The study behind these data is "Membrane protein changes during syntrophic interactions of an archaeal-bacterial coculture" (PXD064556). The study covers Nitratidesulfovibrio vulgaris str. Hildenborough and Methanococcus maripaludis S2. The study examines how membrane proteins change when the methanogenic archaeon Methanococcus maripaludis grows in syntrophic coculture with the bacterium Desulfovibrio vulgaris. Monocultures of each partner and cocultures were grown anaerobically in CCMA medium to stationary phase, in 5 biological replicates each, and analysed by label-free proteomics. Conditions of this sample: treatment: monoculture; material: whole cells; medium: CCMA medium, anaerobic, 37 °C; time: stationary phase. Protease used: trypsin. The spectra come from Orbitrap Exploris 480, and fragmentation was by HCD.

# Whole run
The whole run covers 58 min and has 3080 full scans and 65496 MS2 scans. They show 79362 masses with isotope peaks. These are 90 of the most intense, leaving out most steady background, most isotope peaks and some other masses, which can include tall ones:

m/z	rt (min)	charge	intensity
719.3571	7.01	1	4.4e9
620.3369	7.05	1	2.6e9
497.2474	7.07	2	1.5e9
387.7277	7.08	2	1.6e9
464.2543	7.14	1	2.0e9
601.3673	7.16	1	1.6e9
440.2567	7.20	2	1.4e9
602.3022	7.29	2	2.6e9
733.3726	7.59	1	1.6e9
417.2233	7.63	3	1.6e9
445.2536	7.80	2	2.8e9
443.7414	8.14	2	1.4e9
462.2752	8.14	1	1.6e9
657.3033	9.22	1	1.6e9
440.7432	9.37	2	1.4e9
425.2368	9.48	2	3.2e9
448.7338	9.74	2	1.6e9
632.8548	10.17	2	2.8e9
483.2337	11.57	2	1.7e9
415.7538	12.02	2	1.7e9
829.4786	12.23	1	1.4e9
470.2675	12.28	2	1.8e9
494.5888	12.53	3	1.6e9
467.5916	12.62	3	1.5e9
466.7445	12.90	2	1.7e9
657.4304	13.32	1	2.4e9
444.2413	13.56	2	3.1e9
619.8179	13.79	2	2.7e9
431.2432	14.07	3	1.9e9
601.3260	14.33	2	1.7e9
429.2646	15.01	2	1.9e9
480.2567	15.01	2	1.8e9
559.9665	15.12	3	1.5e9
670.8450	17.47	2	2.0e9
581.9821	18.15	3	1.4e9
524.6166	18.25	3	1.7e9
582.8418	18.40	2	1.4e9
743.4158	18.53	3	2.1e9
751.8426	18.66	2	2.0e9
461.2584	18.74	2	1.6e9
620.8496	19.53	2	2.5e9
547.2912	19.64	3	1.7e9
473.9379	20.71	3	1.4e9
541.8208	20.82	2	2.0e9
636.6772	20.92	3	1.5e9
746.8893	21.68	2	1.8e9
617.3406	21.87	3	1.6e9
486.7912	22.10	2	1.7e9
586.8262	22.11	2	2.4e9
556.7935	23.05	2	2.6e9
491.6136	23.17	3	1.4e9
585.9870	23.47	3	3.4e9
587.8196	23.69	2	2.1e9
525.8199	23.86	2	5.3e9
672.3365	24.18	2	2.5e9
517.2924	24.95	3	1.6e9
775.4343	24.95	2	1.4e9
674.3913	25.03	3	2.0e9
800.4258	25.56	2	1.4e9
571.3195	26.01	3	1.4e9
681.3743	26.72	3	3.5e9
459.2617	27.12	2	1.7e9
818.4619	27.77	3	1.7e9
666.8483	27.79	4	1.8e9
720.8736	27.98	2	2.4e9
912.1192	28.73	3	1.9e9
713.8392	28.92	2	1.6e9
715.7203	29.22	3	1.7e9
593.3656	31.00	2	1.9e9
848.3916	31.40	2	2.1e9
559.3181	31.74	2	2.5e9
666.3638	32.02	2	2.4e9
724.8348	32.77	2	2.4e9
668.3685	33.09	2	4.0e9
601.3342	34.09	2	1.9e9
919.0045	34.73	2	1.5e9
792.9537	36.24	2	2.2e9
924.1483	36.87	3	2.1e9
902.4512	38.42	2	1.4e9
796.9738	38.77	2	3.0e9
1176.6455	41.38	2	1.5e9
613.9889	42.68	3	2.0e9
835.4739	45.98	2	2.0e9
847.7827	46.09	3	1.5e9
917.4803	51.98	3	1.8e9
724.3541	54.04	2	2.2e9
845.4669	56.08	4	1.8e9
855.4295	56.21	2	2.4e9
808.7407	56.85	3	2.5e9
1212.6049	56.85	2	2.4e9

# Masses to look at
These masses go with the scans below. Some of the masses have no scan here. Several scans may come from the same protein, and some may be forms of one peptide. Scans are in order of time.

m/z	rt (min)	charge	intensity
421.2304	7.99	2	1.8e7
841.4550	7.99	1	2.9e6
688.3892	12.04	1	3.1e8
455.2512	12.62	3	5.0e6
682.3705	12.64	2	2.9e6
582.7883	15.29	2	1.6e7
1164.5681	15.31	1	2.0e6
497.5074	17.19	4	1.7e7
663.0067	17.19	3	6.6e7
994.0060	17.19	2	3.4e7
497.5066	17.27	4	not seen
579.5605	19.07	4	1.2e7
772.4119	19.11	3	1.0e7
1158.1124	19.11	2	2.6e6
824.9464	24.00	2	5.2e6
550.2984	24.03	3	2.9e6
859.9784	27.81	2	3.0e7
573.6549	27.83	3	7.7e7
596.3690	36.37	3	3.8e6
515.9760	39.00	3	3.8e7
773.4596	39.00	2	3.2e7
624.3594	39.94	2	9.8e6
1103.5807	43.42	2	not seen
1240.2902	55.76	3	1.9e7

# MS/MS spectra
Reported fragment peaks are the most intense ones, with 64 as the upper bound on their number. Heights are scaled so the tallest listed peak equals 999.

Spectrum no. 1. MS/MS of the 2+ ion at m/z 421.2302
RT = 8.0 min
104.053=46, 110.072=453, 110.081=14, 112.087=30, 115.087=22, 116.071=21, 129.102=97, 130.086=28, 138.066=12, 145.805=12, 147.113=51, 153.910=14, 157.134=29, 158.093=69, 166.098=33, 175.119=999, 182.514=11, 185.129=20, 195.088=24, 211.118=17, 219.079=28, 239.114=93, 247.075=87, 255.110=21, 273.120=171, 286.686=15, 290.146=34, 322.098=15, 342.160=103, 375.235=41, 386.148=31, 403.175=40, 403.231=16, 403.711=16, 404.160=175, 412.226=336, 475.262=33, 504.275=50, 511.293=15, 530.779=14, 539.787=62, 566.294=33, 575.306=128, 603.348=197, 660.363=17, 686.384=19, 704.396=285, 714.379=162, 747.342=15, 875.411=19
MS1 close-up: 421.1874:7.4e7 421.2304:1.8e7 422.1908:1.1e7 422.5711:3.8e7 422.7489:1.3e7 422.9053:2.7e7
Ranking: {"HTVESLR": "secure, 99%"}
Protein: 2-oxoglutarate synthase subunit KorA (korA, Q6M1B3)
Interpreted peaks:
104.053=46 n/a, 110.072=453 imm. H, 110.081=14 n/a, 112.087=30 imm. R-NH3, 115.087=22 n/a, 116.071=21 n/a, 129.102=97 n/a, 130.086=28 n/a, 138.066=12 n/a, 145.805=12 n/a, 147.113=51 n/a, 153.910=14 n/a, 157.134=29 n/a, 158.093=69 y1-NH3, 166.098=33 n/a, 175.119=999 y1, 182.514=11 n/a, 185.129=20 n/a, 195.088=24 n/a, 211.118=17 a2, 219.079=28 n/a, 239.114=93 b2, 247.075=87 n/a, 255.110=21 n/a, 273.120=171 n/a, 286.686=15 n/a, 290.146=34 n/a, 322.098=15 n/a, 342.160=103 n/a, 375.235=41 y3, 386.148=31 n/a, 403.175=40 n/a, 403.231=16 n/a, 403.711=16 n/a, 404.160=175 n/a, 412.226=336 prec-H2O(2+), 475.262=33 n/a, 504.275=50 y4, 511.293=15 n/a, 530.779=14 n/a, 539.787=62 n/a, 566.294=33 n/a, 575.306=128 n/a, 603.348=197 y5, 660.363=17 n/a, 686.384=19 y6-H2O, 704.396=285 y6, 714.379=162 n/a, 747.342=15 n/a, 875.411=19 n/a

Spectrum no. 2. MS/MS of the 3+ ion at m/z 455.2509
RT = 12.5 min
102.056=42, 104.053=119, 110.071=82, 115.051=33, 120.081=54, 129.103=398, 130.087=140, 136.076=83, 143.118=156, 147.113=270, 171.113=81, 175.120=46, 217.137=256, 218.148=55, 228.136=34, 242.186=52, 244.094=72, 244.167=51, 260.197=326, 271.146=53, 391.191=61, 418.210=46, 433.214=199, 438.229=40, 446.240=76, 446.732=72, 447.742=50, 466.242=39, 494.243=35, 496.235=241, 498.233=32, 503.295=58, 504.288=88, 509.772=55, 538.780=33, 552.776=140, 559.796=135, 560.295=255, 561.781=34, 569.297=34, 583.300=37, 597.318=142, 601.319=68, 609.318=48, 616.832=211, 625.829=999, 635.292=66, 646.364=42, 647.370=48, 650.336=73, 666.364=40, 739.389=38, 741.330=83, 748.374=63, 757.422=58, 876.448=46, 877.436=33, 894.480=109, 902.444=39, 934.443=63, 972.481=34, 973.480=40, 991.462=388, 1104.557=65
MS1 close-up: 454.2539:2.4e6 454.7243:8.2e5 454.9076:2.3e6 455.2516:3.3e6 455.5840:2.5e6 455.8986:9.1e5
Ranking: {"IGGELHRPEDLK": "secure, 99%"}
Protein: 2-oxoglutarate synthase subunit KorA (korA, Q6M1B3)
Interpreted peaks:
102.056=42 imm. E, 104.053=119 n/a, 110.071=82 imm. H, 115.051=33 internal-GG, 120.081=54 n/a, 129.103=398 y1-H2O, 130.087=140 y1-NH3, 136.076=83 n/a, 143.118=156 a2, 147.113=270 y1, 171.113=81 b2, 175.120=46 n/a, 217.137=256 n/a, 218.148=55 n/a, 228.136=34 b3, 242.186=52 y2-H2O, 244.094=72 internal-GGE, 244.167=51 n/a, 260.197=326 y2, 271.146=53 n/a, 391.191=61 n/a, 418.210=46 n/a, 433.214=199 n/a, 438.229=40 n/a, 446.240=76 n/a, 446.732=72 n/a, 447.742=50 y7(2+), 466.242=39 n/a, 494.243=35 n/a, 496.235=241 n/a, 498.233=32 internal-RPED, 503.295=58 n/a, 504.288=88 y8(2+), 509.772=55 n/a, 538.780=33 n/a, 552.776=140 b10(2+), 559.796=135 n/a, 560.295=255 y9-NH3(2+), 561.781=34 n/a, 569.297=34 n/a, 583.300=37 n/a, 597.318=142 y10(2+), 601.319=68 y5, 609.318=48 b11(2+), 616.832=211 n/a, 625.829=999 y11(2+), 635.292=66 n/a, 646.364=42 n/a, 647.370=48 n/a, 650.336=73 n/a, 666.364=40 n/a, 739.389=38 n/a, 741.330=83 n/a, 748.374=63 n/a, 757.422=58 y6, 876.448=46 n/a, 877.436=33 n/a, 894.480=109 y7, 902.444=39 n/a, 934.443=63 n/a, 972.481=34 n/a, 973.480=40 n/a, 991.462=388 n/a, 1104.557=65 n/a

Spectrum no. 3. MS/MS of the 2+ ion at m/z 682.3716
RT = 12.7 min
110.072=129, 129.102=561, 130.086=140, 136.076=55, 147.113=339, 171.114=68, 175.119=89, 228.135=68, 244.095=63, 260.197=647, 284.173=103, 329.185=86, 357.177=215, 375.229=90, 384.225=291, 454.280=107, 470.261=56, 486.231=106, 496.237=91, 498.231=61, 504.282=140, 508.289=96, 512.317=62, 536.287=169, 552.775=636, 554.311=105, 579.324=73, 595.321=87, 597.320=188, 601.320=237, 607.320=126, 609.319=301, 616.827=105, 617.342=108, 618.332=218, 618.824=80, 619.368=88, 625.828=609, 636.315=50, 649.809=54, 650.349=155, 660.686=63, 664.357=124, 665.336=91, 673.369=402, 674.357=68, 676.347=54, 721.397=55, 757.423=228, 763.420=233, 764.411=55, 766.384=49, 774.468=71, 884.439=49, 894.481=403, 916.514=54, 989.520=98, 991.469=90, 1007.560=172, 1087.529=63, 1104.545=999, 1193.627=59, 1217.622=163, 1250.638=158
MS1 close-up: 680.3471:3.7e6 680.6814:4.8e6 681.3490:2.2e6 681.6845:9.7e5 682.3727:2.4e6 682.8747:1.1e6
Same neutral mass as scan 2, at another charge and at about the same time. Shared peaks include scan 2's y1, y2, y5, y6, y7, y8(2+), y10(2+) and y11(2+).
Ranking: {"IGGELHRPEDLK": "secure, 99%"}
Protein: 2-oxoglutarate synthase subunit KorA (korA, Q6M1B3)
Interpreted peaks:
110.072=129 imm. H, 129.102=561 y1-H2O, 130.086=140 y1-NH3, 136.076=55 n/a, 147.113=339 y1, 171.114=68 b2, 175.119=89 n/a, 228.135=68 b3, 244.095=63 internal-GGE, 260.197=647 y2, 284.173=103 n/a, 329.185=86 a4, 357.177=215 b4, 375.229=90 y3, 384.225=291 n/a, 454.280=107 n/a, 470.261=56 b5, 486.231=106 n/a, 496.237=91 n/a, 498.231=61 internal-RPED, 504.282=140 y8(2+), 508.289=96 n/a, 512.317=62 n/a, 536.287=169 n/a, 552.775=636 b10(2+), 554.311=105 n/a, 579.324=73 a6, 595.321=87 n/a, 597.320=188 y10(2+), 601.320=237 y5, 607.320=126 b6, 609.319=301 b11(2+), 616.827=105 y11-H2O(2+), 617.342=108 n/a, 618.332=218 n/a, 618.824=80 n/a, 619.368=88 n/a, 625.828=609 y11(2+), 636.315=50 n/a, 649.809=54 n/a, 650.349=155 n/a, 660.686=63 n/a, 664.357=124 n/a, 665.336=91 n/a, 673.369=402 prec-H2O(2+), 674.357=68 n/a, 676.347=54 n/a, 721.397=55 n/a, 757.423=228 y6, 763.420=233 b7, 764.411=55 n/a, 766.384=49 n/a, 774.468=71 n/a, 884.439=49 n/a, 894.481=403 y7, 916.514=54 n/a, 989.520=98 b9, 991.469=90 n/a, 1007.560=172 y8, 1087.529=63 b10-NH3, 1104.545=999 b10, 1193.627=59 y10, 1217.622=163 b11, 1250.638=158 y11

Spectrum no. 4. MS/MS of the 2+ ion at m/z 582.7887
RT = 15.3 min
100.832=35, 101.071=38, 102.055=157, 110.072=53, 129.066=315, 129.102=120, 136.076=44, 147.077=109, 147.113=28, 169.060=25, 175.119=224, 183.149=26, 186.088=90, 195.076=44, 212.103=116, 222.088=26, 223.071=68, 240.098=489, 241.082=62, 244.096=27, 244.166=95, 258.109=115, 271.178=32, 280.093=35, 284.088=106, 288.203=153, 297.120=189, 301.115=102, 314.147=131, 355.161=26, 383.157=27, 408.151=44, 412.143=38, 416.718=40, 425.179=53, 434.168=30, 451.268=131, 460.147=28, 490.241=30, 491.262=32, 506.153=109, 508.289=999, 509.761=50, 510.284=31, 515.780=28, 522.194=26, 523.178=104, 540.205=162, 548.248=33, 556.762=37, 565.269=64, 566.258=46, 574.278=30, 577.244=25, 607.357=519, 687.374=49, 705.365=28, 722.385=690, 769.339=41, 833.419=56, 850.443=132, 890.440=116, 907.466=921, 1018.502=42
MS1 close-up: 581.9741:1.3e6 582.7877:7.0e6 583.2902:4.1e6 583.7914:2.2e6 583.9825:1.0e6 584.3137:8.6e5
Ranking: {"EQGQDVGYIR": "secure, 99%"}
Protein: 2-oxoglutarate synthase subunit KorA (korA, Q6M1B3)
Interpreted peaks:
100.832=35 n/a, 101.071=38 imm. Q, 102.055=157 a1, 110.072=53 n/a, 129.066=315 n/a, 129.102=120 n/a, 136.076=44 imm. Y, 147.077=109 n/a, 147.113=28 n/a, 169.060=25 n/a, 175.119=224 y1, 183.149=26 n/a, 186.088=90 internal-QG, 195.076=44 n/a, 212.103=116 n/a, 222.088=26 n/a, 223.071=68 n/a, 240.098=489 b2-H2O, 241.082=62 b2-NH3, 244.096=27 n/a, 244.166=95 n/a, 258.109=115 b2, 271.178=32 y2-NH3, 280.093=35 n/a, 284.088=106 n/a, 288.203=153 y2, 297.120=189 b3-H2O, 301.115=102 internal-GQD, 314.147=131 internal-QGQ, 355.161=26 n/a, 383.157=27 n/a, 408.151=44 n/a, 412.143=38 n/a, 416.718=40 y7-H2O(2+), 425.179=53 b4-H2O, 434.168=30 n/a, 451.268=131 y3, 460.147=28 n/a, 490.241=30 n/a, 491.262=32 y4-NH3, 506.153=109 n/a, 508.289=999 y4, 509.761=50 n/a, 510.284=31 n/a, 515.780=28 n/a, 522.194=26 n/a, 523.178=104 n/a, 540.205=162 b5-H2O, 548.248=33 n/a, 556.762=37 n/a, 565.269=64 n/a, 566.258=46 n/a, 574.278=30 prec-NH3(2+), 577.244=25 n/a, 607.357=519 y5, 687.374=49 n/a, 705.365=28 y6-NH3, 722.385=690 y6, 769.339=41 n/a, 833.419=56 y7-NH3, 850.443=132 y7, 890.440=116 y8-NH3, 907.466=921 y8, 1018.502=42 y9-NH3

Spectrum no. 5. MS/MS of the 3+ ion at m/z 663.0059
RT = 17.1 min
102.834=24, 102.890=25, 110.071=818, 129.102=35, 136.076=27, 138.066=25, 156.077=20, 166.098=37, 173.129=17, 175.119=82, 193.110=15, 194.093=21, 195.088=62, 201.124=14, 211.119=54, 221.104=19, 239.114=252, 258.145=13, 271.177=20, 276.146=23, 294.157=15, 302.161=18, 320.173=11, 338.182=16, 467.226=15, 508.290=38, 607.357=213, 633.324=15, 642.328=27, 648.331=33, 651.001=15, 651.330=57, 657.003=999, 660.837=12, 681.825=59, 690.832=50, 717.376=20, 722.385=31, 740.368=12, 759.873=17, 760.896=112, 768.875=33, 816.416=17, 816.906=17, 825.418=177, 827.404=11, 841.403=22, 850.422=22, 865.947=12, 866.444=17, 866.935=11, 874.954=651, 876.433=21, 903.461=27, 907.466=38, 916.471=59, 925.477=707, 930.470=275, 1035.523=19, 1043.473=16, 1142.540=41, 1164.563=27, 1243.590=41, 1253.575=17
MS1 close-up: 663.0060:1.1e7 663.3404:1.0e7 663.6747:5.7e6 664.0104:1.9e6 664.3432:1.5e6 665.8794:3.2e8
Relative to scan 4, the neutral mass is about 822.43 Da heavier. Shared peaks include that scan's y1, y4, y5, y6 and y8.
Ranking: {"HTVESLREQGQDVGYIR": "secure, 99%"}
Protein: 2-oxoglutarate synthase subunit KorA (korA, Q6M1B3)
Interpreted peaks:
102.834=24 n/a, 102.890=25 n/a, 110.071=818 imm. H, 129.102=35 n/a, 136.076=27 imm. Y, 138.066=25 n/a, 156.077=20 n/a, 166.098=37 n/a, 173.129=17 internal-TV-CO, 175.119=82 y1, 193.110=15 n/a, 194.093=21 n/a, 195.088=62 n/a, 201.124=14 internal-TV, 211.119=54 a2, 221.104=19 b2-H2O, 239.114=252 b2, 258.145=13 n/a, 271.177=20 y2-NH3, 276.146=23 n/a, 294.157=15 n/a, 302.161=18 n/a, 320.173=11 b3-H2O, 338.182=16 b3, 467.226=15 b4, 508.290=38 y4, 607.357=213 y5, 633.324=15 n/a, 642.328=27 n/a, 648.331=33 n/a, 651.001=15 n/a, 651.330=57 n/a, 657.003=999 prec-H2O(3+), 660.837=12 y11(2+), 681.825=59 b12-H2O(2+), 690.832=50 b12(2+), 717.376=20 y12(2+), 722.385=31 y6, 740.368=12 b13(2+), 759.873=17 b14-H2O(2+), 760.896=112 y13(2+), 768.875=33 b14(2+), 816.416=17 y14-H2O(2+), 816.906=17 y14-NH3(2+), 825.418=177 y14(2+), 827.404=11 n/a, 841.403=22 b15-H2O(2+), 850.422=22 n/a, 865.947=12 y15-H2O(2+), 866.444=17 y15-NH3(2+), 866.935=11 n/a, 874.954=651 y15(2+), 876.433=21 n/a, 903.461=27 n/a, 907.466=38 y8, 916.471=59 y16-H2O(2+), 925.477=707 y16(2+), 930.470=275 n/a, 1035.523=19 y9, 1043.473=16 n/a, 1142.540=41 n/a, 1164.563=27 y10, 1243.590=41 n/a, 1253.575=17 n/a

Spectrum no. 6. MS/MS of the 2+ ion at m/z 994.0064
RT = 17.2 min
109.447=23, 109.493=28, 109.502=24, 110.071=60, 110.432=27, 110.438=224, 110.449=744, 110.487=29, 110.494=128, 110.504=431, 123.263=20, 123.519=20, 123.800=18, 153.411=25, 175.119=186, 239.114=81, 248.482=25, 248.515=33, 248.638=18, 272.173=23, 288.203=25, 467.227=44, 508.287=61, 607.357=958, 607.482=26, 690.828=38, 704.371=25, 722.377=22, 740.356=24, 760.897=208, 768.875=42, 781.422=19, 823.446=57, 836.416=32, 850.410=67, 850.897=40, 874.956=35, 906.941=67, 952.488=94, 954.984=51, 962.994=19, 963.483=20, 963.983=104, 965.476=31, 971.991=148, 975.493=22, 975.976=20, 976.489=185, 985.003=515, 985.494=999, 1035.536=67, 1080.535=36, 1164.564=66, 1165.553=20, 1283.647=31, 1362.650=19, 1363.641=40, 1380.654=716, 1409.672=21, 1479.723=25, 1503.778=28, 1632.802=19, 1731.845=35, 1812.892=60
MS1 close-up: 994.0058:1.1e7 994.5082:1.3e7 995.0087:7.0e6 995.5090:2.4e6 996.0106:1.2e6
The same neutral mass as scan 5, in a different charge state and at about the same time. Recurring here: that scan's y1, y4, y5, y6, y9, y10, y13(2+) and y15(2+).
Ranking: {"HTVESLREQGQDVGYIR": "secure, 99%"}
Protein: 2-oxoglutarate synthase subunit KorA (korA, Q6M1B3)
Interpreted peaks:
109.447=23 n/a, 109.493=28 n/a, 109.502=24 n/a, 110.071=60 imm. H, 110.432=27 n/a, 110.438=224 n/a, 110.449=744 n/a, 110.487=29 n/a, 110.494=128 n/a, 110.504=431 n/a, 123.263=20 n/a, 123.519=20 n/a, 123.800=18 n/a, 153.411=25 n/a, 175.119=186 y1, 239.114=81 b2, 248.482=25 n/a, 248.515=33 n/a, 248.638=18 n/a, 272.173=23 n/a, 288.203=25 y2, 467.227=44 b4, 508.287=61 y4, 607.357=958 y5, 607.482=26 n/a, 690.828=38 b12(2+), 704.371=25 y6-H2O, 722.377=22 y6, 740.356=24 b13(2+), 760.897=208 y13(2+), 768.875=42 b14(2+), 781.422=19 n/a, 823.446=57 b7, 836.416=32 n/a, 850.410=67 b15(2+), 850.897=40 n/a, 874.956=35 y15(2+), 906.941=67 b16(2+), 952.488=94 b8, 954.984=51 n/a, 962.994=19 n/a, 963.483=20 n/a, 963.983=104 n/a, 965.476=31 n/a, 971.991=148 n/a, 975.493=22 n/a, 975.976=20 n/a, 976.489=185 n/a, 985.003=515 prec-H2O(2+), 985.494=999 prec-NH3(2+), 1035.536=67 y9, 1080.535=36 b9, 1164.564=66 y10, 1165.553=20 n/a, 1283.647=31 n/a, 1362.650=19 b12-H2O, 1363.641=40 b12-NH3, 1380.654=716 b12, 1409.672=21 n/a, 1479.723=25 b13, 1503.778=28 y13-NH3, 1632.802=19 y14-NH3, 1731.845=35 y15-NH3, 1812.892=60 b16

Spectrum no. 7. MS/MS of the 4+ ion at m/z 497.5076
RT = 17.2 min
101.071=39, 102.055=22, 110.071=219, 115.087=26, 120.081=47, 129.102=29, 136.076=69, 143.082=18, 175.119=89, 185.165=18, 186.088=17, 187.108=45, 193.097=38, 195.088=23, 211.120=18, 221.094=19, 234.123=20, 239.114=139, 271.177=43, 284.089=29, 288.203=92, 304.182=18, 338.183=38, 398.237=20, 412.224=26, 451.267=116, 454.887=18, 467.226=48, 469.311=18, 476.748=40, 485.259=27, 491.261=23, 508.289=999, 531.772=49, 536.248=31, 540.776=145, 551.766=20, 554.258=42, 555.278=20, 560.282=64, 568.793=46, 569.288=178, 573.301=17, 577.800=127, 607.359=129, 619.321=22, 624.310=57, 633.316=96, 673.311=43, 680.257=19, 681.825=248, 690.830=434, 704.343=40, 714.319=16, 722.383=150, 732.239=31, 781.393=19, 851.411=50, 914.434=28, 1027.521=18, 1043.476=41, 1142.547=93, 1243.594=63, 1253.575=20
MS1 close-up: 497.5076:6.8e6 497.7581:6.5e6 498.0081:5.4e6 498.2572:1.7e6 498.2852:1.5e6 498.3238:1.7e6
The same neutral mass as scan 6, at another charge and at about the same time. The peaks in common include that scan's b2, b4, b12(2+), y1, y2, y4, y5 and y6.
Ranking: {"HTVESLREQGQDVGYIR": "secure, 99%"}
Protein: 2-oxoglutarate synthase subunit KorA (korA, Q6M1B3)
Interpreted peaks:
101.071=39 imm. Q, 102.055=22 imm. E, 110.071=219 imm. H, 115.087=26 n/a, 120.081=47 n/a, 129.102=29 n/a, 136.076=69 imm. Y, 143.082=18 n/a, 175.119=89 y1, 185.165=18 n/a, 186.088=17 internal-QG, 187.108=45 n/a, 193.097=38 internal-GY-CO, 195.088=23 n/a, 211.120=18 a2, 221.094=19 internal-GY, 234.123=20 n/a, 239.114=139 b2, 271.177=43 y2-NH3, 284.089=29 n/a, 288.203=92 y2, 304.182=18 y5(2+), 338.183=38 b3, 398.237=20 n/a, 412.224=26 b7(2+), 451.267=116 y3, 454.887=18 n/a, 467.226=48 b4, 469.311=18 n/a, 476.748=40 b8(2+), 485.259=27 n/a, 491.261=23 y4-NH3, 508.289=999 y4, 531.772=49 b9-H2O(2+), 536.248=31 b5-H2O, 540.776=145 b9(2+), 551.766=20 n/a, 554.258=42 b5, 555.278=20 n/a, 560.282=64 b10-H2O(2+), 568.793=46 n/a, 569.288=178 b10(2+), 573.301=17 n/a, 577.800=127 n/a, 607.359=129 y5, 619.321=22 n/a, 624.310=57 b11-H2O(2+), 633.316=96 b11(2+), 673.311=43 n/a, 680.257=19 n/a, 681.825=248 b12-H2O(2+), 690.830=434 b12(2+), 704.343=40 n/a, 714.319=16 n/a, 722.383=150 y6, 732.239=31 n/a, 781.393=19 n/a, 851.411=50 n/a, 914.434=28 n/a, 1027.521=18 n/a, 1043.476=41 n/a, 1142.547=93 n/a, 1243.594=63 n/a, 1253.575=20 n/a

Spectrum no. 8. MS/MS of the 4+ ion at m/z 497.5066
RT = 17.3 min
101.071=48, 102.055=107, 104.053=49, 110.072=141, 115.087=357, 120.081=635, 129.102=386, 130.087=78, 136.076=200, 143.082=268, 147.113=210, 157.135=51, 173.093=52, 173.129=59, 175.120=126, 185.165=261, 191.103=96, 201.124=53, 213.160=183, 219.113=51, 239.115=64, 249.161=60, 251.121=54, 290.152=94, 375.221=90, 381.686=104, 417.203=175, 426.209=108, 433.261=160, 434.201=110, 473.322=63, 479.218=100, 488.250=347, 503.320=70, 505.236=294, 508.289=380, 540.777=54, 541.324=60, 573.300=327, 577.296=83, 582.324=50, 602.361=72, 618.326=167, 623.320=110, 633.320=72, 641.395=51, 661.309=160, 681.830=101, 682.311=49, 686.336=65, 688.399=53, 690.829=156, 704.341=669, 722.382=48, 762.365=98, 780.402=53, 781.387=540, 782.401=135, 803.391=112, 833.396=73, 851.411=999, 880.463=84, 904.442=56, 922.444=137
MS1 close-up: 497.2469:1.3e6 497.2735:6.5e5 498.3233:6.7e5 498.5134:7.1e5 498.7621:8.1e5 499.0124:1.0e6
Same neutral mass as scan 6, at another charge and at about the same time. Shared peaks include scan 6's b2, b12(2+), y1, y4 and y6.
Ranking: {"HTVESLREQGQDVGYIR": "probable, 90%"}
Protein: 2-oxoglutarate synthase subunit KorA (korA, Q6M1B3)
Interpreted peaks:
101.071=48 imm. Q, 102.055=107 imm. E, 104.053=49 n/a, 110.072=141 imm. H, 115.087=357 n/a, 120.081=635 n/a, 129.102=386 n/a, 130.087=78 n/a, 136.076=200 imm. Y, 143.082=268 n/a, 147.113=210 n/a, 157.135=51 n/a, 173.093=52 n/a, 173.129=59 n/a, 175.120=126 y1, 185.165=261 n/a, 191.103=96 n/a, 201.124=53 n/a, 213.160=183 n/a, 219.113=51 n/a, 239.115=64 b2, 249.161=60 n/a, 251.121=54 n/a, 290.152=94 n/a, 375.221=90 n/a, 381.686=104 n/a, 417.203=175 n/a, 426.209=108 n/a, 433.261=160 n/a, 434.201=110 n/a, 473.322=63 n/a, 479.218=100 n/a, 488.250=347 n/a, 503.320=70 n/a, 505.236=294 n/a, 508.289=380 y4, 540.777=54 b9(2+), 541.324=60 n/a, 573.300=327 n/a, 577.296=83 n/a, 582.324=50 n/a, 602.361=72 n/a, 618.326=167 n/a, 623.320=110 n/a, 633.320=72 b11(2+), 641.395=51 n/a, 661.309=160 n/a, 681.830=101 b12-H2O(2+), 682.311=49 b12-NH3(2+), 686.336=65 n/a, 688.399=53 n/a, 690.829=156 b12(2+), 704.341=669 n/a, 722.382=48 y6, 762.365=98 n/a, 780.402=53 n/a, 781.387=540 n/a, 782.401=135 n/a, 803.391=112 n/a, 833.396=73 n/a, 851.411=999 n/a, 880.463=84 n/a, 904.442=56 n/a, 922.444=137 n/a

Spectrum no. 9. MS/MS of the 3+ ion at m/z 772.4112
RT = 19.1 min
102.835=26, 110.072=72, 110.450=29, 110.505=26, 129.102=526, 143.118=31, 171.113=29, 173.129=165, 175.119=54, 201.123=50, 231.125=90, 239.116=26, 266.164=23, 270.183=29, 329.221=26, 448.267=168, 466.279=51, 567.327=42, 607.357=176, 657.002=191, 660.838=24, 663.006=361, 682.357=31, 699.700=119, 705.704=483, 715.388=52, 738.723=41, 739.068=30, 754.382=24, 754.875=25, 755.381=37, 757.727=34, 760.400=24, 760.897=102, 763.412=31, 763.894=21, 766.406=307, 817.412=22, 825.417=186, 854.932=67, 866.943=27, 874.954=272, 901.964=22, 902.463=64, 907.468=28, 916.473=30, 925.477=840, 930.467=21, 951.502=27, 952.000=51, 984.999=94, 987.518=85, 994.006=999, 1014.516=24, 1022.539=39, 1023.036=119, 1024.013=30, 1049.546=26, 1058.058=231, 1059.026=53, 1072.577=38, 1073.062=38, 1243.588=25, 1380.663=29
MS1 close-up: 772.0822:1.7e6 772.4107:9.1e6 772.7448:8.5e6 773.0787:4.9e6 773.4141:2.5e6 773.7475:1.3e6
Relative to scan 7, the neutral mass is about 328.21 Da heavier. Shared peaks include scan 7's y1 and y5. Shifted by that mass, divided by the ion's charge: that scan's b2 to 567.327 (b5 here), b12(2+) to 854.932 (b15(2+) here).
Ranking: {"TVKHTVESLREQGQDVGYIR": "secure, 99%"}
Protein: 2-oxoglutarate synthase subunit KorA (korA, Q6M1B3)
Interpreted peaks:
102.835=26 n/a, 110.072=72 imm. H, 110.450=29 n/a, 110.505=26 n/a, 129.102=526 n/a, 143.118=31 n/a, 171.113=29 n/a, 173.129=165 a2, 175.119=54 y1, 201.123=50 b2, 231.125=90 n/a, 239.116=26 internal-HT, 266.164=23 internal-KH, 270.183=29 n/a, 329.221=26 b3, 448.267=168 b4-H2O, 466.279=51 b4, 567.327=42 b5, 607.357=176 y5, 657.002=191 n/a, 660.838=24 y11(2+), 663.006=361 y17(3+), 682.357=31 n/a, 699.700=119 n/a, 705.704=483 y18(3+), 715.388=52 n/a, 738.723=41 y19(3+), 739.068=30 n/a, 754.382=24 n/a, 754.875=25 n/a, 755.381=37 n/a, 757.727=34 n/a, 760.400=24 n/a, 760.897=102 y13(2+), 763.412=31 n/a, 763.894=21 n/a, 766.406=307 prec-H2O(3+), 817.412=22 n/a, 825.417=186 y14(2+), 854.932=67 b15(2+), 866.943=27 n/a, 874.954=272 y15(2+), 901.964=22 n/a, 902.463=64 n/a, 907.468=28 y8, 916.473=30 y16-H2O(2+), 925.477=840 y16(2+), 930.467=21 n/a, 951.502=27 n/a, 952.000=51 n/a, 984.999=94 y17-H2O(2+), 987.518=85 n/a, 994.006=999 y17(2+), 1014.516=24 b18(2+), 1022.539=39 n/a, 1023.036=119 n/a, 1024.013=30 n/a, 1049.546=26 y18-NH3(2+), 1058.058=231 y18(2+), 1059.026=53 n/a, 1072.577=38 n/a, 1073.062=38 n/a, 1243.588=25 n/a, 1380.663=29 n/a

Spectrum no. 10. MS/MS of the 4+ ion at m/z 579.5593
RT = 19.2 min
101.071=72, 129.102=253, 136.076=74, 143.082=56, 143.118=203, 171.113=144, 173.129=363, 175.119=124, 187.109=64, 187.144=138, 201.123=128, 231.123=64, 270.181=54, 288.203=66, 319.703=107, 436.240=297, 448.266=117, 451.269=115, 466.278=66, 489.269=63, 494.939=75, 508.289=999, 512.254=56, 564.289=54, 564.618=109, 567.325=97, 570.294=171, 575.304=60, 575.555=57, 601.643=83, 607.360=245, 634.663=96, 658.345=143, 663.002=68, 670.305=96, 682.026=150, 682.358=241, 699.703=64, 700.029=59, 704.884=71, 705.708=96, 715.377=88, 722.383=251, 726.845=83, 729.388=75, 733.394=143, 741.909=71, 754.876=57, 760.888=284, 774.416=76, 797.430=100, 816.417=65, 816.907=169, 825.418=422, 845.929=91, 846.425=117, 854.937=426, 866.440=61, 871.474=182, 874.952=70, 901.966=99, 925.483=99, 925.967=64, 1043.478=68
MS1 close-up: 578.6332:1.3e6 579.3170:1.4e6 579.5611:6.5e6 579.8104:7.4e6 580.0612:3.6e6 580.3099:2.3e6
The same neutral mass as scan 9, in a different charge state and at about the same time. Shared peaks include scan 9's y1, y5, y13(2+), y14(2+), y15(2+), y16(2+), y17(3+) and y18(3+).
Ranking: {"TVKHTVESLREQGQDVGYIR": "secure, 99%"}
Protein: 2-oxoglutarate synthase subunit KorA (korA, Q6M1B3)
Interpreted peaks:
101.071=72 imm. Q, 129.102=253 n/a, 136.076=74 imm. Y, 143.082=56 n/a, 143.118=203 n/a, 171.113=144 n/a, 173.129=363 a2, 175.119=124 y1, 187.109=64 n/a, 187.144=138 n/a, 201.123=128 b2, 231.123=64 n/a, 270.181=54 n/a, 288.203=66 y2, 319.703=107 n/a, 436.240=297 n/a, 448.266=117 b4-H2O, 451.269=115 y3, 466.278=66 b4, 489.269=63 b13(3+), 494.939=75 n/a, 508.289=999 y4, 512.254=56 n/a, 564.289=54 n/a, 564.618=109 n/a, 567.325=97 b5, 570.294=171 b15(3+), 575.304=60 prec-NH3(4+), 575.555=57 prec-NH3(4+)+i, 601.643=83 n/a, 607.360=245 y5, 634.663=96 n/a, 658.345=143 n/a, 663.002=68 y17(3+), 670.305=96 n/a, 682.026=150 n/a, 682.358=241 n/a, 699.703=64 n/a, 700.029=59 n/a, 704.884=71 b12(2+), 705.708=96 y18(3+), 715.377=88 n/a, 722.383=251 y6, 726.845=83 n/a, 729.388=75 n/a, 733.394=143 b13(2+), 741.909=71 n/a, 754.876=57 n/a, 760.888=284 y13(2+), 774.416=76 n/a, 797.430=100 b14(2+), 816.417=65 y14-H2O(2+), 816.907=169 y14-NH3(2+), 825.418=422 y14(2+), 845.929=91 b15-H2O(2+), 846.425=117 b15-NH3(2+), 854.937=426 b15(2+), 866.440=61 y15-NH3(2+), 871.474=182 n/a, 874.952=70 y15(2+), 901.966=99 n/a, 925.483=99 y16(2+), 925.967=64 n/a, 1043.478=68 n/a

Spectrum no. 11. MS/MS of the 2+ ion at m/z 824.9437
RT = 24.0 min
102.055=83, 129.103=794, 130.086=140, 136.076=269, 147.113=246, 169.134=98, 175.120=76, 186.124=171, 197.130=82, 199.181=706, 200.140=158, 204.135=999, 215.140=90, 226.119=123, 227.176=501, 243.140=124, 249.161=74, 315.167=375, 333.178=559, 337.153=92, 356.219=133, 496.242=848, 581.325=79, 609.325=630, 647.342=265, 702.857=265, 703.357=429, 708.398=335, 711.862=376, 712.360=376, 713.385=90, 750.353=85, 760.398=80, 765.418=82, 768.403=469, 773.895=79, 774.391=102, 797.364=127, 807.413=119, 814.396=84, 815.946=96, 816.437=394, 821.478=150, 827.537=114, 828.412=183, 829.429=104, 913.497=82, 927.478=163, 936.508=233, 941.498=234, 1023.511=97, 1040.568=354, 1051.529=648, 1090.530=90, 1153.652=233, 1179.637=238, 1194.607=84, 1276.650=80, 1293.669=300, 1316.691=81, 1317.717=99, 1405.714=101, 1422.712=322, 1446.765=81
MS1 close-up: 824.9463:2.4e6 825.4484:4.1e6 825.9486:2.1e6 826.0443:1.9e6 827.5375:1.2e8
Ranking: {"ILENKDDIVLYEGK": "secure, 99%"}
Protein: 2-oxoglutarate synthase subunit KorA (korA, Q6M1B3)
Interpreted peaks:
102.055=83 imm. E, 129.103=794 y1-H2O, 130.086=140 y1-NH3, 136.076=269 imm. Y, 147.113=246 y1, 169.134=98 n/a, 175.120=76 n/a, 186.124=171 y2-H2O, 197.130=82 n/a, 199.181=706 a2, 200.140=158 n/a, 204.135=999 y2, 215.140=90 n/a, 226.119=123 n/a, 227.176=501 b2, 243.140=124 n/a, 249.161=74 n/a, 315.167=375 y3-H2O, 333.178=559 y3, 337.153=92 n/a, 356.219=133 b3, 496.242=848 y4, 581.325=79 b5-NH3, 609.325=630 y5, 647.342=265 y11(2+), 702.857=265 y12-H2O(2+), 703.357=429 y12-H2O(2+)+i, 708.398=335 y6, 711.862=376 y12(2+), 712.360=376 y12(2+)+i, 713.385=90 b6, 750.353=85 n/a, 760.398=80 n/a, 765.418=82 n/a, 768.403=469 y13(2+), 773.895=79 n/a, 774.391=102 n/a, 797.364=127 n/a, 807.413=119 n/a, 814.396=84 n/a, 815.946=96 prec-H2O(2+), 816.437=394 prec-NH3(2+), 821.478=150 y7, 827.537=114 n/a, 828.412=183 b7, 829.429=104 n/a, 913.497=82 a8, 927.478=163 n/a, 936.508=233 y8, 941.498=234 b8, 1023.511=97 n/a, 1040.568=354 b9, 1051.529=648 y9, 1090.530=90 n/a, 1153.652=233 b10, 1179.637=238 y10, 1194.607=84 n/a, 1276.650=80 y11-NH3, 1293.669=300 y11, 1316.691=81 n/a, 1317.717=99 n/a, 1405.714=101 n/a, 1422.712=322 y12, 1446.765=81 n/a

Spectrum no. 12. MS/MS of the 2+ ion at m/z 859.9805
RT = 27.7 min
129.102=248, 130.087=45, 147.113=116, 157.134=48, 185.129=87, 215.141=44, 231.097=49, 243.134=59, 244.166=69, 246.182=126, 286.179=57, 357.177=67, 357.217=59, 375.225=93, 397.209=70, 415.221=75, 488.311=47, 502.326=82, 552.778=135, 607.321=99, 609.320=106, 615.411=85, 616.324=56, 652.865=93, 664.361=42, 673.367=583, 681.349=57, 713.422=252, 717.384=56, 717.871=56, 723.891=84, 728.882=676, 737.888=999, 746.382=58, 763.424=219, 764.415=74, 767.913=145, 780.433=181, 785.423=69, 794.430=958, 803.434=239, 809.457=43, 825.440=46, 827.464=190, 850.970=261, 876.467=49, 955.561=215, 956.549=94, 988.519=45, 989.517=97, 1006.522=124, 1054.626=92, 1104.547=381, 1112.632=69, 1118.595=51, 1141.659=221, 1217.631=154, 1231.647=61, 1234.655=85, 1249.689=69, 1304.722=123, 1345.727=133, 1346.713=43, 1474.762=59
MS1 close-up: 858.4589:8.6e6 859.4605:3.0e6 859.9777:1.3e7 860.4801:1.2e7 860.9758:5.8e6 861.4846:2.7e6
Against scan 2, the neutral mass is about 355.22 Da heavier. Shared peaks include that scan's b10(2+) and b11(2+). Moved by the same mass, divided by the ion's charge: that scan's y1 to 502.326 (y4 here), y2 to 615.411 (y5 here), y6 to 1112.632 (y9 here), y7 to 1249.689 (y10 here), y11(2+) to 803.434 (y14(2+) here).
Ranking: {"IGGELHRPEDLKELI": "secure, 99%"}
Protein: 2-oxoglutarate synthase subunit KorA (korA, Q6M1B3)
Interpreted peaks:
129.102=248 n/a, 130.087=45 n/a, 147.113=116 n/a, 157.134=48 n/a, 185.129=87 n/a, 215.141=44 internal-EL-CO, 231.097=49 n/a, 243.134=59 internal-EL, 244.166=69 n/a, 246.182=126 n/a, 286.179=57 n/a, 357.177=67 b4, 357.217=59 internal-DLK, 375.225=93 n/a, 397.209=70 n/a, 415.221=75 n/a, 488.311=47 n/a, 502.326=82 y4, 552.778=135 b10(2+), 607.321=99 b6, 609.320=106 b11(2+), 615.411=85 y5, 616.324=56 n/a, 652.865=93 n/a, 664.361=42 b12-H2O(2+), 673.367=583 b12(2+), 681.349=57 n/a, 713.422=252 n/a, 717.384=56 n/a, 717.871=56 n/a, 723.891=84 n/a, 728.882=676 b13-H2O(2+), 737.888=999 b13(2+), 746.382=58 n/a, 763.424=219 b7, 764.415=74 n/a, 767.913=145 n/a, 780.433=181 n/a, 785.423=69 b14-H2O(2+), 794.430=958 b14(2+), 803.434=239 y14(2+), 809.457=43 n/a, 825.440=46 n/a, 827.464=190 n/a, 850.970=261 prec-H2O(2+), 876.467=49 n/a, 955.561=215 n/a, 956.549=94 n/a, 988.519=45 n/a, 989.517=97 b9, 1006.522=124 n/a, 1054.626=92 n/a, 1104.547=381 b10, 1112.632=69 y9, 1118.595=51 n/a, 1141.659=221 n/a, 1217.631=154 b11, 1231.647=61 n/a, 1234.655=85 n/a, 1249.689=69 y10, 1304.722=123 n/a, 1345.727=133 b12, 1346.713=43 n/a, 1474.762=59 b13

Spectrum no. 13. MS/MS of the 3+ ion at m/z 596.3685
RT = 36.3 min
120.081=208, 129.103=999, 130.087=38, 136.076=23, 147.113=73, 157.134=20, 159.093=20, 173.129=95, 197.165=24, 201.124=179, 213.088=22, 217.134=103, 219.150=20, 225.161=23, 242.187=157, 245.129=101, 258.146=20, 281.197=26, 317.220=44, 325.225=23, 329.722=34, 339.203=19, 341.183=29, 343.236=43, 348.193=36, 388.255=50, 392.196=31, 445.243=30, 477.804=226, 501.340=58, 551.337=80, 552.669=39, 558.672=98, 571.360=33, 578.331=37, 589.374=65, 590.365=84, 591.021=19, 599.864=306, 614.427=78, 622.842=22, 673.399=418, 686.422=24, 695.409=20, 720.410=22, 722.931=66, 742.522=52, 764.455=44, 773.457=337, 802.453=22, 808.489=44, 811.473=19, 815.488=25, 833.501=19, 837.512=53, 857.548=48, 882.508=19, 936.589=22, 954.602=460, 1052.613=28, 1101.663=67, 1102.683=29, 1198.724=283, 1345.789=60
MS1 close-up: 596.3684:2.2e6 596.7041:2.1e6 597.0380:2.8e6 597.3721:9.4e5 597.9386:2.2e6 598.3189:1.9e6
Ranking: {"LKTVFPFPDKLIAGLK": "secure, 99%"}
Protein: 2-oxoglutarate synthase subunit KorA (korA, Q6M1B3)
Interpreted peaks:
120.081=208 imm. F, 129.103=999 y1-H2O, 130.087=38 y1-NH3, 136.076=23 n/a, 147.113=73 y1, 157.134=20 n/a, 159.093=20 n/a, 173.129=95 internal-TV-CO, 197.165=24 n/a, 201.124=179 internal-TV, 213.088=22 internal-PD, 217.134=103 internal-FP-CO, 219.150=20 n/a, 225.161=23 b2-NH3, 242.187=157 b2, 245.129=101 internal-FP, 258.146=20 n/a, 281.197=26 n/a, 317.220=44 y3, 325.225=23 b3-H2O, 329.722=34 n/a, 339.203=19 n/a, 341.183=29 internal-PDK, 343.236=43 b3, 348.193=36 internal-TVF, 388.255=50 y4, 392.196=31 internal-FPF, 445.243=30 internal-TVFP, 477.804=226 y9(2+), 501.340=58 y5, 551.337=80 y10(2+), 552.669=39 n/a, 558.672=98 y15(3+), 571.360=33 b5-H2O, 578.331=37 b10-H2O(2+), 589.374=65 b5, 590.365=84 prec-H2O(3+), 591.021=19 n/a, 599.864=306 y11(2+), 614.427=78 y6, 622.842=22 n/a, 673.399=418 y12(2+), 686.422=24 b6, 695.409=20 n/a, 720.410=22 n/a, 722.931=66 y13(2+), 742.522=52 y7, 764.455=44 b14(2+), 773.457=337 y14(2+), 802.453=22 n/a, 808.489=44 n/a, 811.473=19 n/a, 815.488=25 b7-H2O, 833.501=19 b7, 837.512=53 y15(2+), 857.548=48 y8, 882.508=19 n/a, 936.589=22 y9-H2O, 954.602=460 y9, 1052.613=28 n/a, 1101.663=67 y10, 1102.683=29 n/a, 1198.724=283 y11, 1345.789=60 y12

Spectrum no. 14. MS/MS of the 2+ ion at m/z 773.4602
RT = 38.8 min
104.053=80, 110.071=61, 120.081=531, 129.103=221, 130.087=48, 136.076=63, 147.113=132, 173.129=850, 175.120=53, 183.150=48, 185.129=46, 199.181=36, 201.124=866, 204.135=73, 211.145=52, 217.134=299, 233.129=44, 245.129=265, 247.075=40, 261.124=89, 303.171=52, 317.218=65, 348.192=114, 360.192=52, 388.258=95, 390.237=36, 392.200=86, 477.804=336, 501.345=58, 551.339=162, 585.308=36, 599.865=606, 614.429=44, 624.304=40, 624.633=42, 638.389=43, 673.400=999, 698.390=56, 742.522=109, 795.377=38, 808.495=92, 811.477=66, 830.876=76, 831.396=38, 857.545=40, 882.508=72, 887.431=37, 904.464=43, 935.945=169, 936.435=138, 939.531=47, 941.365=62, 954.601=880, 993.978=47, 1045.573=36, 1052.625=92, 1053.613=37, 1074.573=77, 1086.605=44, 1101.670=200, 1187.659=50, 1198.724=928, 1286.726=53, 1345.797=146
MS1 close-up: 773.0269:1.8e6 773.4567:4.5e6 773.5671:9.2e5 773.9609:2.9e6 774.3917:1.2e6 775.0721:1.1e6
Relative to scan 13, the neutral mass is about 241.18 Da lighter. The peaks in common include scan 13's y9, y9(2+), y10, y10(2+), y11, y11(2+), y12 and y12(2+). Shifted by that mass: scan 13's b5 to 348.192 (b3 here).
Ranking: {"TVFPFPDKLIAGLK": "secure, 99%"}
Protein: 2-oxoglutarate synthase subunit KorA (korA, Q6M1B3)
Interpreted peaks:
104.053=80 n/a, 110.071=61 n/a, 120.081=531 imm. F, 129.103=221 y1-H2O, 130.087=48 y1-NH3, 136.076=63 n/a, 147.113=132 y1, 173.129=850 a2, 175.120=53 n/a, 183.150=48 n/a, 185.129=46 internal-IA, 199.181=36 n/a, 201.124=866 b2, 204.135=73 n/a, 211.145=52 n/a, 217.134=299 internal-FP-CO, 233.129=44 n/a, 245.129=265 internal-FP, 247.075=40 n/a, 261.124=89 n/a, 303.171=52 n/a, 317.218=65 y3, 348.192=114 b3, 360.192=52 n/a, 388.258=95 y4, 390.237=36 n/a, 392.200=86 internal-FPF, 477.804=336 y9(2+), 501.345=58 y5, 551.339=162 y10(2+), 585.308=36 internal-PFPDK, 599.865=606 y11(2+), 614.429=44 y6, 624.304=40 n/a, 624.633=42 n/a, 638.389=43 internal-PDKLIA, 673.400=999 y12(2+), 698.390=56 internal-PFPDKL, 742.522=109 y7, 795.377=38 n/a, 808.495=92 n/a, 811.477=66 n/a, 830.876=76 n/a, 831.396=38 n/a, 857.545=40 y8, 882.508=72 n/a, 887.431=37 n/a, 904.464=43 n/a, 935.945=169 n/a, 936.435=138 n/a, 939.531=47 n/a, 941.365=62 n/a, 954.601=880 y9, 993.978=47 n/a, 1045.573=36 b9, 1052.625=92 n/a, 1053.613=37 n/a, 1074.573=77 n/a, 1086.605=44 n/a, 1101.670=200 y10, 1187.659=50 n/a, 1198.724=928 y11, 1286.726=53 b12, 1345.797=146 y12

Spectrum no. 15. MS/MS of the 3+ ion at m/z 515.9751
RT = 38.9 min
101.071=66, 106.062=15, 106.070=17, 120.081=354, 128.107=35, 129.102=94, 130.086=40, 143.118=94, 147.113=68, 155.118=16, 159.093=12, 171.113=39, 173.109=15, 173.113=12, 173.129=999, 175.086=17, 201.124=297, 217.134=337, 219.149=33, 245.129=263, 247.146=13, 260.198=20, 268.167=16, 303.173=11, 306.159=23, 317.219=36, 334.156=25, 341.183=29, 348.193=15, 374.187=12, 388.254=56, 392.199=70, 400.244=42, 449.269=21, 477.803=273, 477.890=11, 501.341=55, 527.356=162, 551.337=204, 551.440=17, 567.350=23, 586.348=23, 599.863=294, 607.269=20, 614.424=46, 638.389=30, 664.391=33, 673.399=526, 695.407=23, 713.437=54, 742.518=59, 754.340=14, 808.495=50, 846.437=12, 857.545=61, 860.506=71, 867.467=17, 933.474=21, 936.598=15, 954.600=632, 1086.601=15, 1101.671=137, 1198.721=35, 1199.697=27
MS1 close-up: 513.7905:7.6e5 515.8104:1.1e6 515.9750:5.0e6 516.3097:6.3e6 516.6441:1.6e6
Same neutral mass as scan 14, at another charge and at about the same time. Recurring here: scan 14's y8, y9, y9(2+), y10, y10(2+), y11, y11(2+) and y12(2+).
Ranking: {"TVFPFPDKLIAGLK": "secure, 99%"}
Protein: 2-oxoglutarate synthase subunit KorA (korA, Q6M1B3)
Interpreted peaks:
101.071=66 n/a, 106.062=15 n/a, 106.070=17 n/a, 120.081=354 imm. F, 128.107=35 n/a, 129.102=94 y1-H2O, 130.086=40 y1-NH3, 143.118=94 internal-GL-CO, 147.113=68 y1, 155.118=16 n/a, 159.093=12 n/a, 171.113=39 internal-GL, 173.109=15 n/a, 173.113=12 n/a, 173.129=999 a2, 175.086=17 n/a, 201.124=297 b2, 217.134=337 internal-FP-CO, 219.149=33 internal-VF-CO, 245.129=263 internal-FP, 247.146=13 internal-VF, 260.198=20 y2, 268.167=16 n/a, 303.173=11 n/a, 306.159=23 n/a, 317.219=36 y3, 334.156=25 n/a, 341.183=29 internal-PDK, 348.193=15 b3, 374.187=12 n/a, 388.254=56 y4, 392.199=70 internal-FPF, 400.244=42 y11(3+), 449.269=21 y12(3+), 477.803=273 y9(2+), 477.890=11 n/a, 501.341=55 y5, 527.356=162 n/a, 551.337=204 y10(2+), 551.440=17 n/a, 567.350=23 internal-PDKLI, 586.348=23 n/a, 599.863=294 y11(2+), 607.269=20 n/a, 614.424=46 y6, 638.389=30 internal-PDKLIA, 664.391=33 y12-H2O(2+), 673.399=526 y12(2+), 695.407=23 n/a, 713.437=54 n/a, 742.518=59 y7, 754.340=14 n/a, 808.495=50 n/a, 846.437=12 n/a, 857.545=61 y8, 860.506=71 n/a, 867.467=17 n/a, 933.474=21 n/a, 936.598=15 n/a, 954.600=632 y9, 1086.601=15 n/a, 1101.671=137 y10, 1198.721=35 y11, 1199.697=27 n/a

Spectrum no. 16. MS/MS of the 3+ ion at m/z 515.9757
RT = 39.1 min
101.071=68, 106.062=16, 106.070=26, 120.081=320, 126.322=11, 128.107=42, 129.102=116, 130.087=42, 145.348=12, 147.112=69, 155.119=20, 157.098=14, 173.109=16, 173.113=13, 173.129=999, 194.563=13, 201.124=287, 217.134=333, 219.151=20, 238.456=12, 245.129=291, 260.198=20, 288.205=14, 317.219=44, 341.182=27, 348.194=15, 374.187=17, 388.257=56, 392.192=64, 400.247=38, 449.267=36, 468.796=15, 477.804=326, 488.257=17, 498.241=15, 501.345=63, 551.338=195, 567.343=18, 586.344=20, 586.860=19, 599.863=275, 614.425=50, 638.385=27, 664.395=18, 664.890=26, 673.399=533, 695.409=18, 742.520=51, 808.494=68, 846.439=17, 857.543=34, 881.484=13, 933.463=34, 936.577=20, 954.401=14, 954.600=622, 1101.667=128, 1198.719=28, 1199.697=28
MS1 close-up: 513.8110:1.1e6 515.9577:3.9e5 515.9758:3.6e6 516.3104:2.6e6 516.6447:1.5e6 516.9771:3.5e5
Same neutral mass as scan 14, in a different charge state and at about the same time. Shared peaks include scan 14's y8, y9, y9(2+), y10, y10(2+), y11, y11(2+) and y12(2+).
Ranking: {"TVFPFPDKLIAGLK": "secure, 99%"}
Protein: 2-oxoglutarate synthase subunit KorA (korA, Q6M1B3)
Interpreted peaks:
101.071=68 n/a, 106.062=16 n/a, 106.070=26 n/a, 120.081=320 imm. F, 126.322=11 n/a, 128.107=42 n/a, 129.102=116 y1-H2O, 130.087=42 y1-NH3, 145.348=12 n/a, 147.112=69 y1, 155.119=20 n/a, 157.098=14 n/a, 173.109=16 n/a, 173.113=13 n/a, 173.129=999 a2, 194.563=13 n/a, 201.124=287 b2, 217.134=333 internal-FP-CO, 219.151=20 n/a, 238.456=12 n/a, 245.129=291 internal-FP, 260.198=20 y2, 288.205=14 n/a, 317.219=44 y3, 341.182=27 internal-PDK, 348.194=15 b3, 374.187=17 n/a, 388.257=56 y4, 392.192=64 n/a, 400.247=38 y11(3+), 449.267=36 y12(3+), 468.796=15 y9-H2O(2+), 477.804=326 y9(2+), 488.257=17 n/a, 498.241=15 n/a, 501.345=63 y5, 551.338=195 y10(2+), 567.343=18 n/a, 586.344=20 n/a, 586.860=19 n/a, 599.863=275 y11(2+), 614.425=50 y6, 638.385=27 internal-PDKLIA, 664.395=18 y12-H2O(2+), 664.890=26 y12-NH3(2+), 673.399=533 y12(2+), 695.409=18 n/a, 742.520=51 y7, 808.494=68 n/a, 846.439=17 n/a, 857.543=34 y8, 881.484=13 n/a, 933.463=34 n/a, 936.577=20 n/a, 954.401=14 n/a, 954.600=622 y9, 1101.667=128 y10, 1198.719=28 y11, 1199.697=28 n/a

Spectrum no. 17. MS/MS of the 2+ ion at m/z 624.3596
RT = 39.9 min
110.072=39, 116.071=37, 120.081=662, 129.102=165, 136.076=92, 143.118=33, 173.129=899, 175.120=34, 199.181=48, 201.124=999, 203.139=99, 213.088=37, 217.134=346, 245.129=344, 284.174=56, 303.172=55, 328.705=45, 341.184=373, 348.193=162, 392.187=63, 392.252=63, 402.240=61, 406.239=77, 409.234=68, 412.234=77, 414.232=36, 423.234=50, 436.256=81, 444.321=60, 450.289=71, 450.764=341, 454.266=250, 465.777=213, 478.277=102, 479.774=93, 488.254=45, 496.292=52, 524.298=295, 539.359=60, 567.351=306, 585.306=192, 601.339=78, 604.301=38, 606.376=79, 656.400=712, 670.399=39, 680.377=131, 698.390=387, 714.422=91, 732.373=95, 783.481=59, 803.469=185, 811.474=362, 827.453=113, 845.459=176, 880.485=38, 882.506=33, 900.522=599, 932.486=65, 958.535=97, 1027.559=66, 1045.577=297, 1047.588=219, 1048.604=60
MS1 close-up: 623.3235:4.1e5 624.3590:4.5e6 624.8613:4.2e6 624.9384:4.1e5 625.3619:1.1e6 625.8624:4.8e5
Relative to scan 15, the neutral mass is about 298.20 Da lighter. Recurring here: that scan's b2 and b3. Shifted by that mass, divided by the ion's charge: scan 15's y5 to 203.139 (y2 here), y7 to 444.321 (y4 here), y9 to 656.400 (y6 here), y9(2+) to 328.705 (y6(2+) here), y10 to 803.469 (y7 here).
Ranking: {"TVFPFPDKLIA": "secure, 99%"}
Protein: 2-oxoglutarate synthase subunit KorA (korA, Q6M1B3)
Interpreted peaks:
110.072=39 n/a, 116.071=37 n/a, 120.081=662 imm. F, 129.102=165 n/a, 136.076=92 n/a, 143.118=33 n/a, 173.129=899 a2, 175.120=34 n/a, 199.181=48 n/a, 201.124=999 b2, 203.139=99 y2, 213.088=37 internal-PD, 217.134=346 internal-FP-CO, 245.129=344 internal-FP, 284.174=56 n/a, 303.172=55 n/a, 328.705=45 y6(2+), 341.184=373 internal-PDK, 348.193=162 b3, 392.187=63 n/a, 392.252=63 n/a, 402.240=61 y7(2+), 406.239=77 n/a, 409.234=68 n/a, 412.234=77 n/a, 414.232=36 n/a, 423.234=50 n/a, 436.256=81 n/a, 444.321=60 y4, 450.289=71 n/a, 450.764=341 y8(2+), 454.266=250 internal-PDKL, 465.777=213 n/a, 478.277=102 n/a, 479.774=93 n/a, 488.254=45 internal-FPDK, 496.292=52 n/a, 524.298=295 y9(2+), 539.359=60 n/a, 567.351=306 internal-PDKLI, 585.306=192 internal-PFPDK, 601.339=78 n/a, 604.301=38 n/a, 606.376=79 n/a, 656.400=712 y6, 670.399=39 n/a, 680.377=131 n/a, 698.390=387 internal-PFPDKL, 714.422=91 n/a, 732.373=95 n/a, 783.481=59 n/a, 803.469=185 y7, 811.474=362 n/a, 827.453=113 n/a, 845.459=176 n/a, 880.485=38 n/a, 882.506=33 y8-H2O, 900.522=599 y8, 932.486=65 b8, 958.535=97 n/a, 1027.559=66 b9-H2O, 1045.577=297 b9, 1047.588=219 y9, 1048.604=60 n/a

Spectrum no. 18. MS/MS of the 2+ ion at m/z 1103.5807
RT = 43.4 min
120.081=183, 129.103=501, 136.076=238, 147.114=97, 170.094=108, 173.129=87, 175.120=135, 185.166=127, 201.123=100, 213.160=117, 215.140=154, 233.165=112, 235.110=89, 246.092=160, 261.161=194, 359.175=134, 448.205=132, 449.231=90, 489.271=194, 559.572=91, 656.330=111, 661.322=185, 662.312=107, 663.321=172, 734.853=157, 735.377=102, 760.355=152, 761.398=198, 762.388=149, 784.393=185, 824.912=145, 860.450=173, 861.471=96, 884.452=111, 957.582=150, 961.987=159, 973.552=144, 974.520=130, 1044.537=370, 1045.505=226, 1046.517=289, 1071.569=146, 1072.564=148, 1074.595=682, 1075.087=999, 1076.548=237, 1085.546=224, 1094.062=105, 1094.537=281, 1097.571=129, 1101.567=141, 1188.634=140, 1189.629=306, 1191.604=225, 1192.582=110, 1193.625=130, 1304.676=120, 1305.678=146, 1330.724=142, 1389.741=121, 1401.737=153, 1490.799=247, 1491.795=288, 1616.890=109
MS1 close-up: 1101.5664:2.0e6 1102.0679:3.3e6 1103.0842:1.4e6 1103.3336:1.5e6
Ranking: not identified

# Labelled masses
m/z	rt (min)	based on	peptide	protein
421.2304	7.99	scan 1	HTVESLR	korA
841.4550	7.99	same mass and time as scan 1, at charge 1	HTVESLR	korA
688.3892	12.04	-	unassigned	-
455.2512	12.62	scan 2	IGGELHRPEDLK	korA
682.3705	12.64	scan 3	IGGELHRPEDLK	korA
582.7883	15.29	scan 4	EQGQDVGYIR	korA
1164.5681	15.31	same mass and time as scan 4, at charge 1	EQGQDVGYIR	korA
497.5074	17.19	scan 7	HTVESLREQGQDVGYIR	korA
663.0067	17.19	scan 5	HTVESLREQGQDVGYIR	korA
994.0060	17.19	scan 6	HTVESLREQGQDVGYIR	korA
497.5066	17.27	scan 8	HTVESLREQGQDVGYIR	korA
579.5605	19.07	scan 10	TVKHTVESLREQGQDVGYIR	korA
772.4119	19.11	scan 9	TVKHTVESLREQGQDVGYIR	korA
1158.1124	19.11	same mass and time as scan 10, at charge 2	TVKHTVESLREQGQDVGYIR	korA
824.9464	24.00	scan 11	ILENKDDIVLYEGK	korA
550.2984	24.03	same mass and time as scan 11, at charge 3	ILENKDDIVLYEGK	korA
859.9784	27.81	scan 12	IGGELHRPEDLKELI	korA
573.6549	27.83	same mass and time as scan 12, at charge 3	IGGELHRPEDLKELI	korA
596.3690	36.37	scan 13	LKTVFPFPDKLIAGLK	korA
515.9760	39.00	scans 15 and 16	TVFPFPDKLIAGLK	korA
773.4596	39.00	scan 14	TVFPFPDKLIAGLK	korA
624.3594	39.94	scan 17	TVFPFPDKLIA	korA
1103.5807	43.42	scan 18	unassigned	-
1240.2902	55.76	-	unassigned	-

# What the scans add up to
- Scans 1, 2, 3, 4, 5, 6, 7, 8, 9, 10, 11, 12, 13, 14, 15, 16 and 17: 10 peptides of 2-oxoglutarate synthase subunit KorA (korA, Q6M1B3). These scans cover residues 252-265, 282-317 and 349-363 of its 363 residues.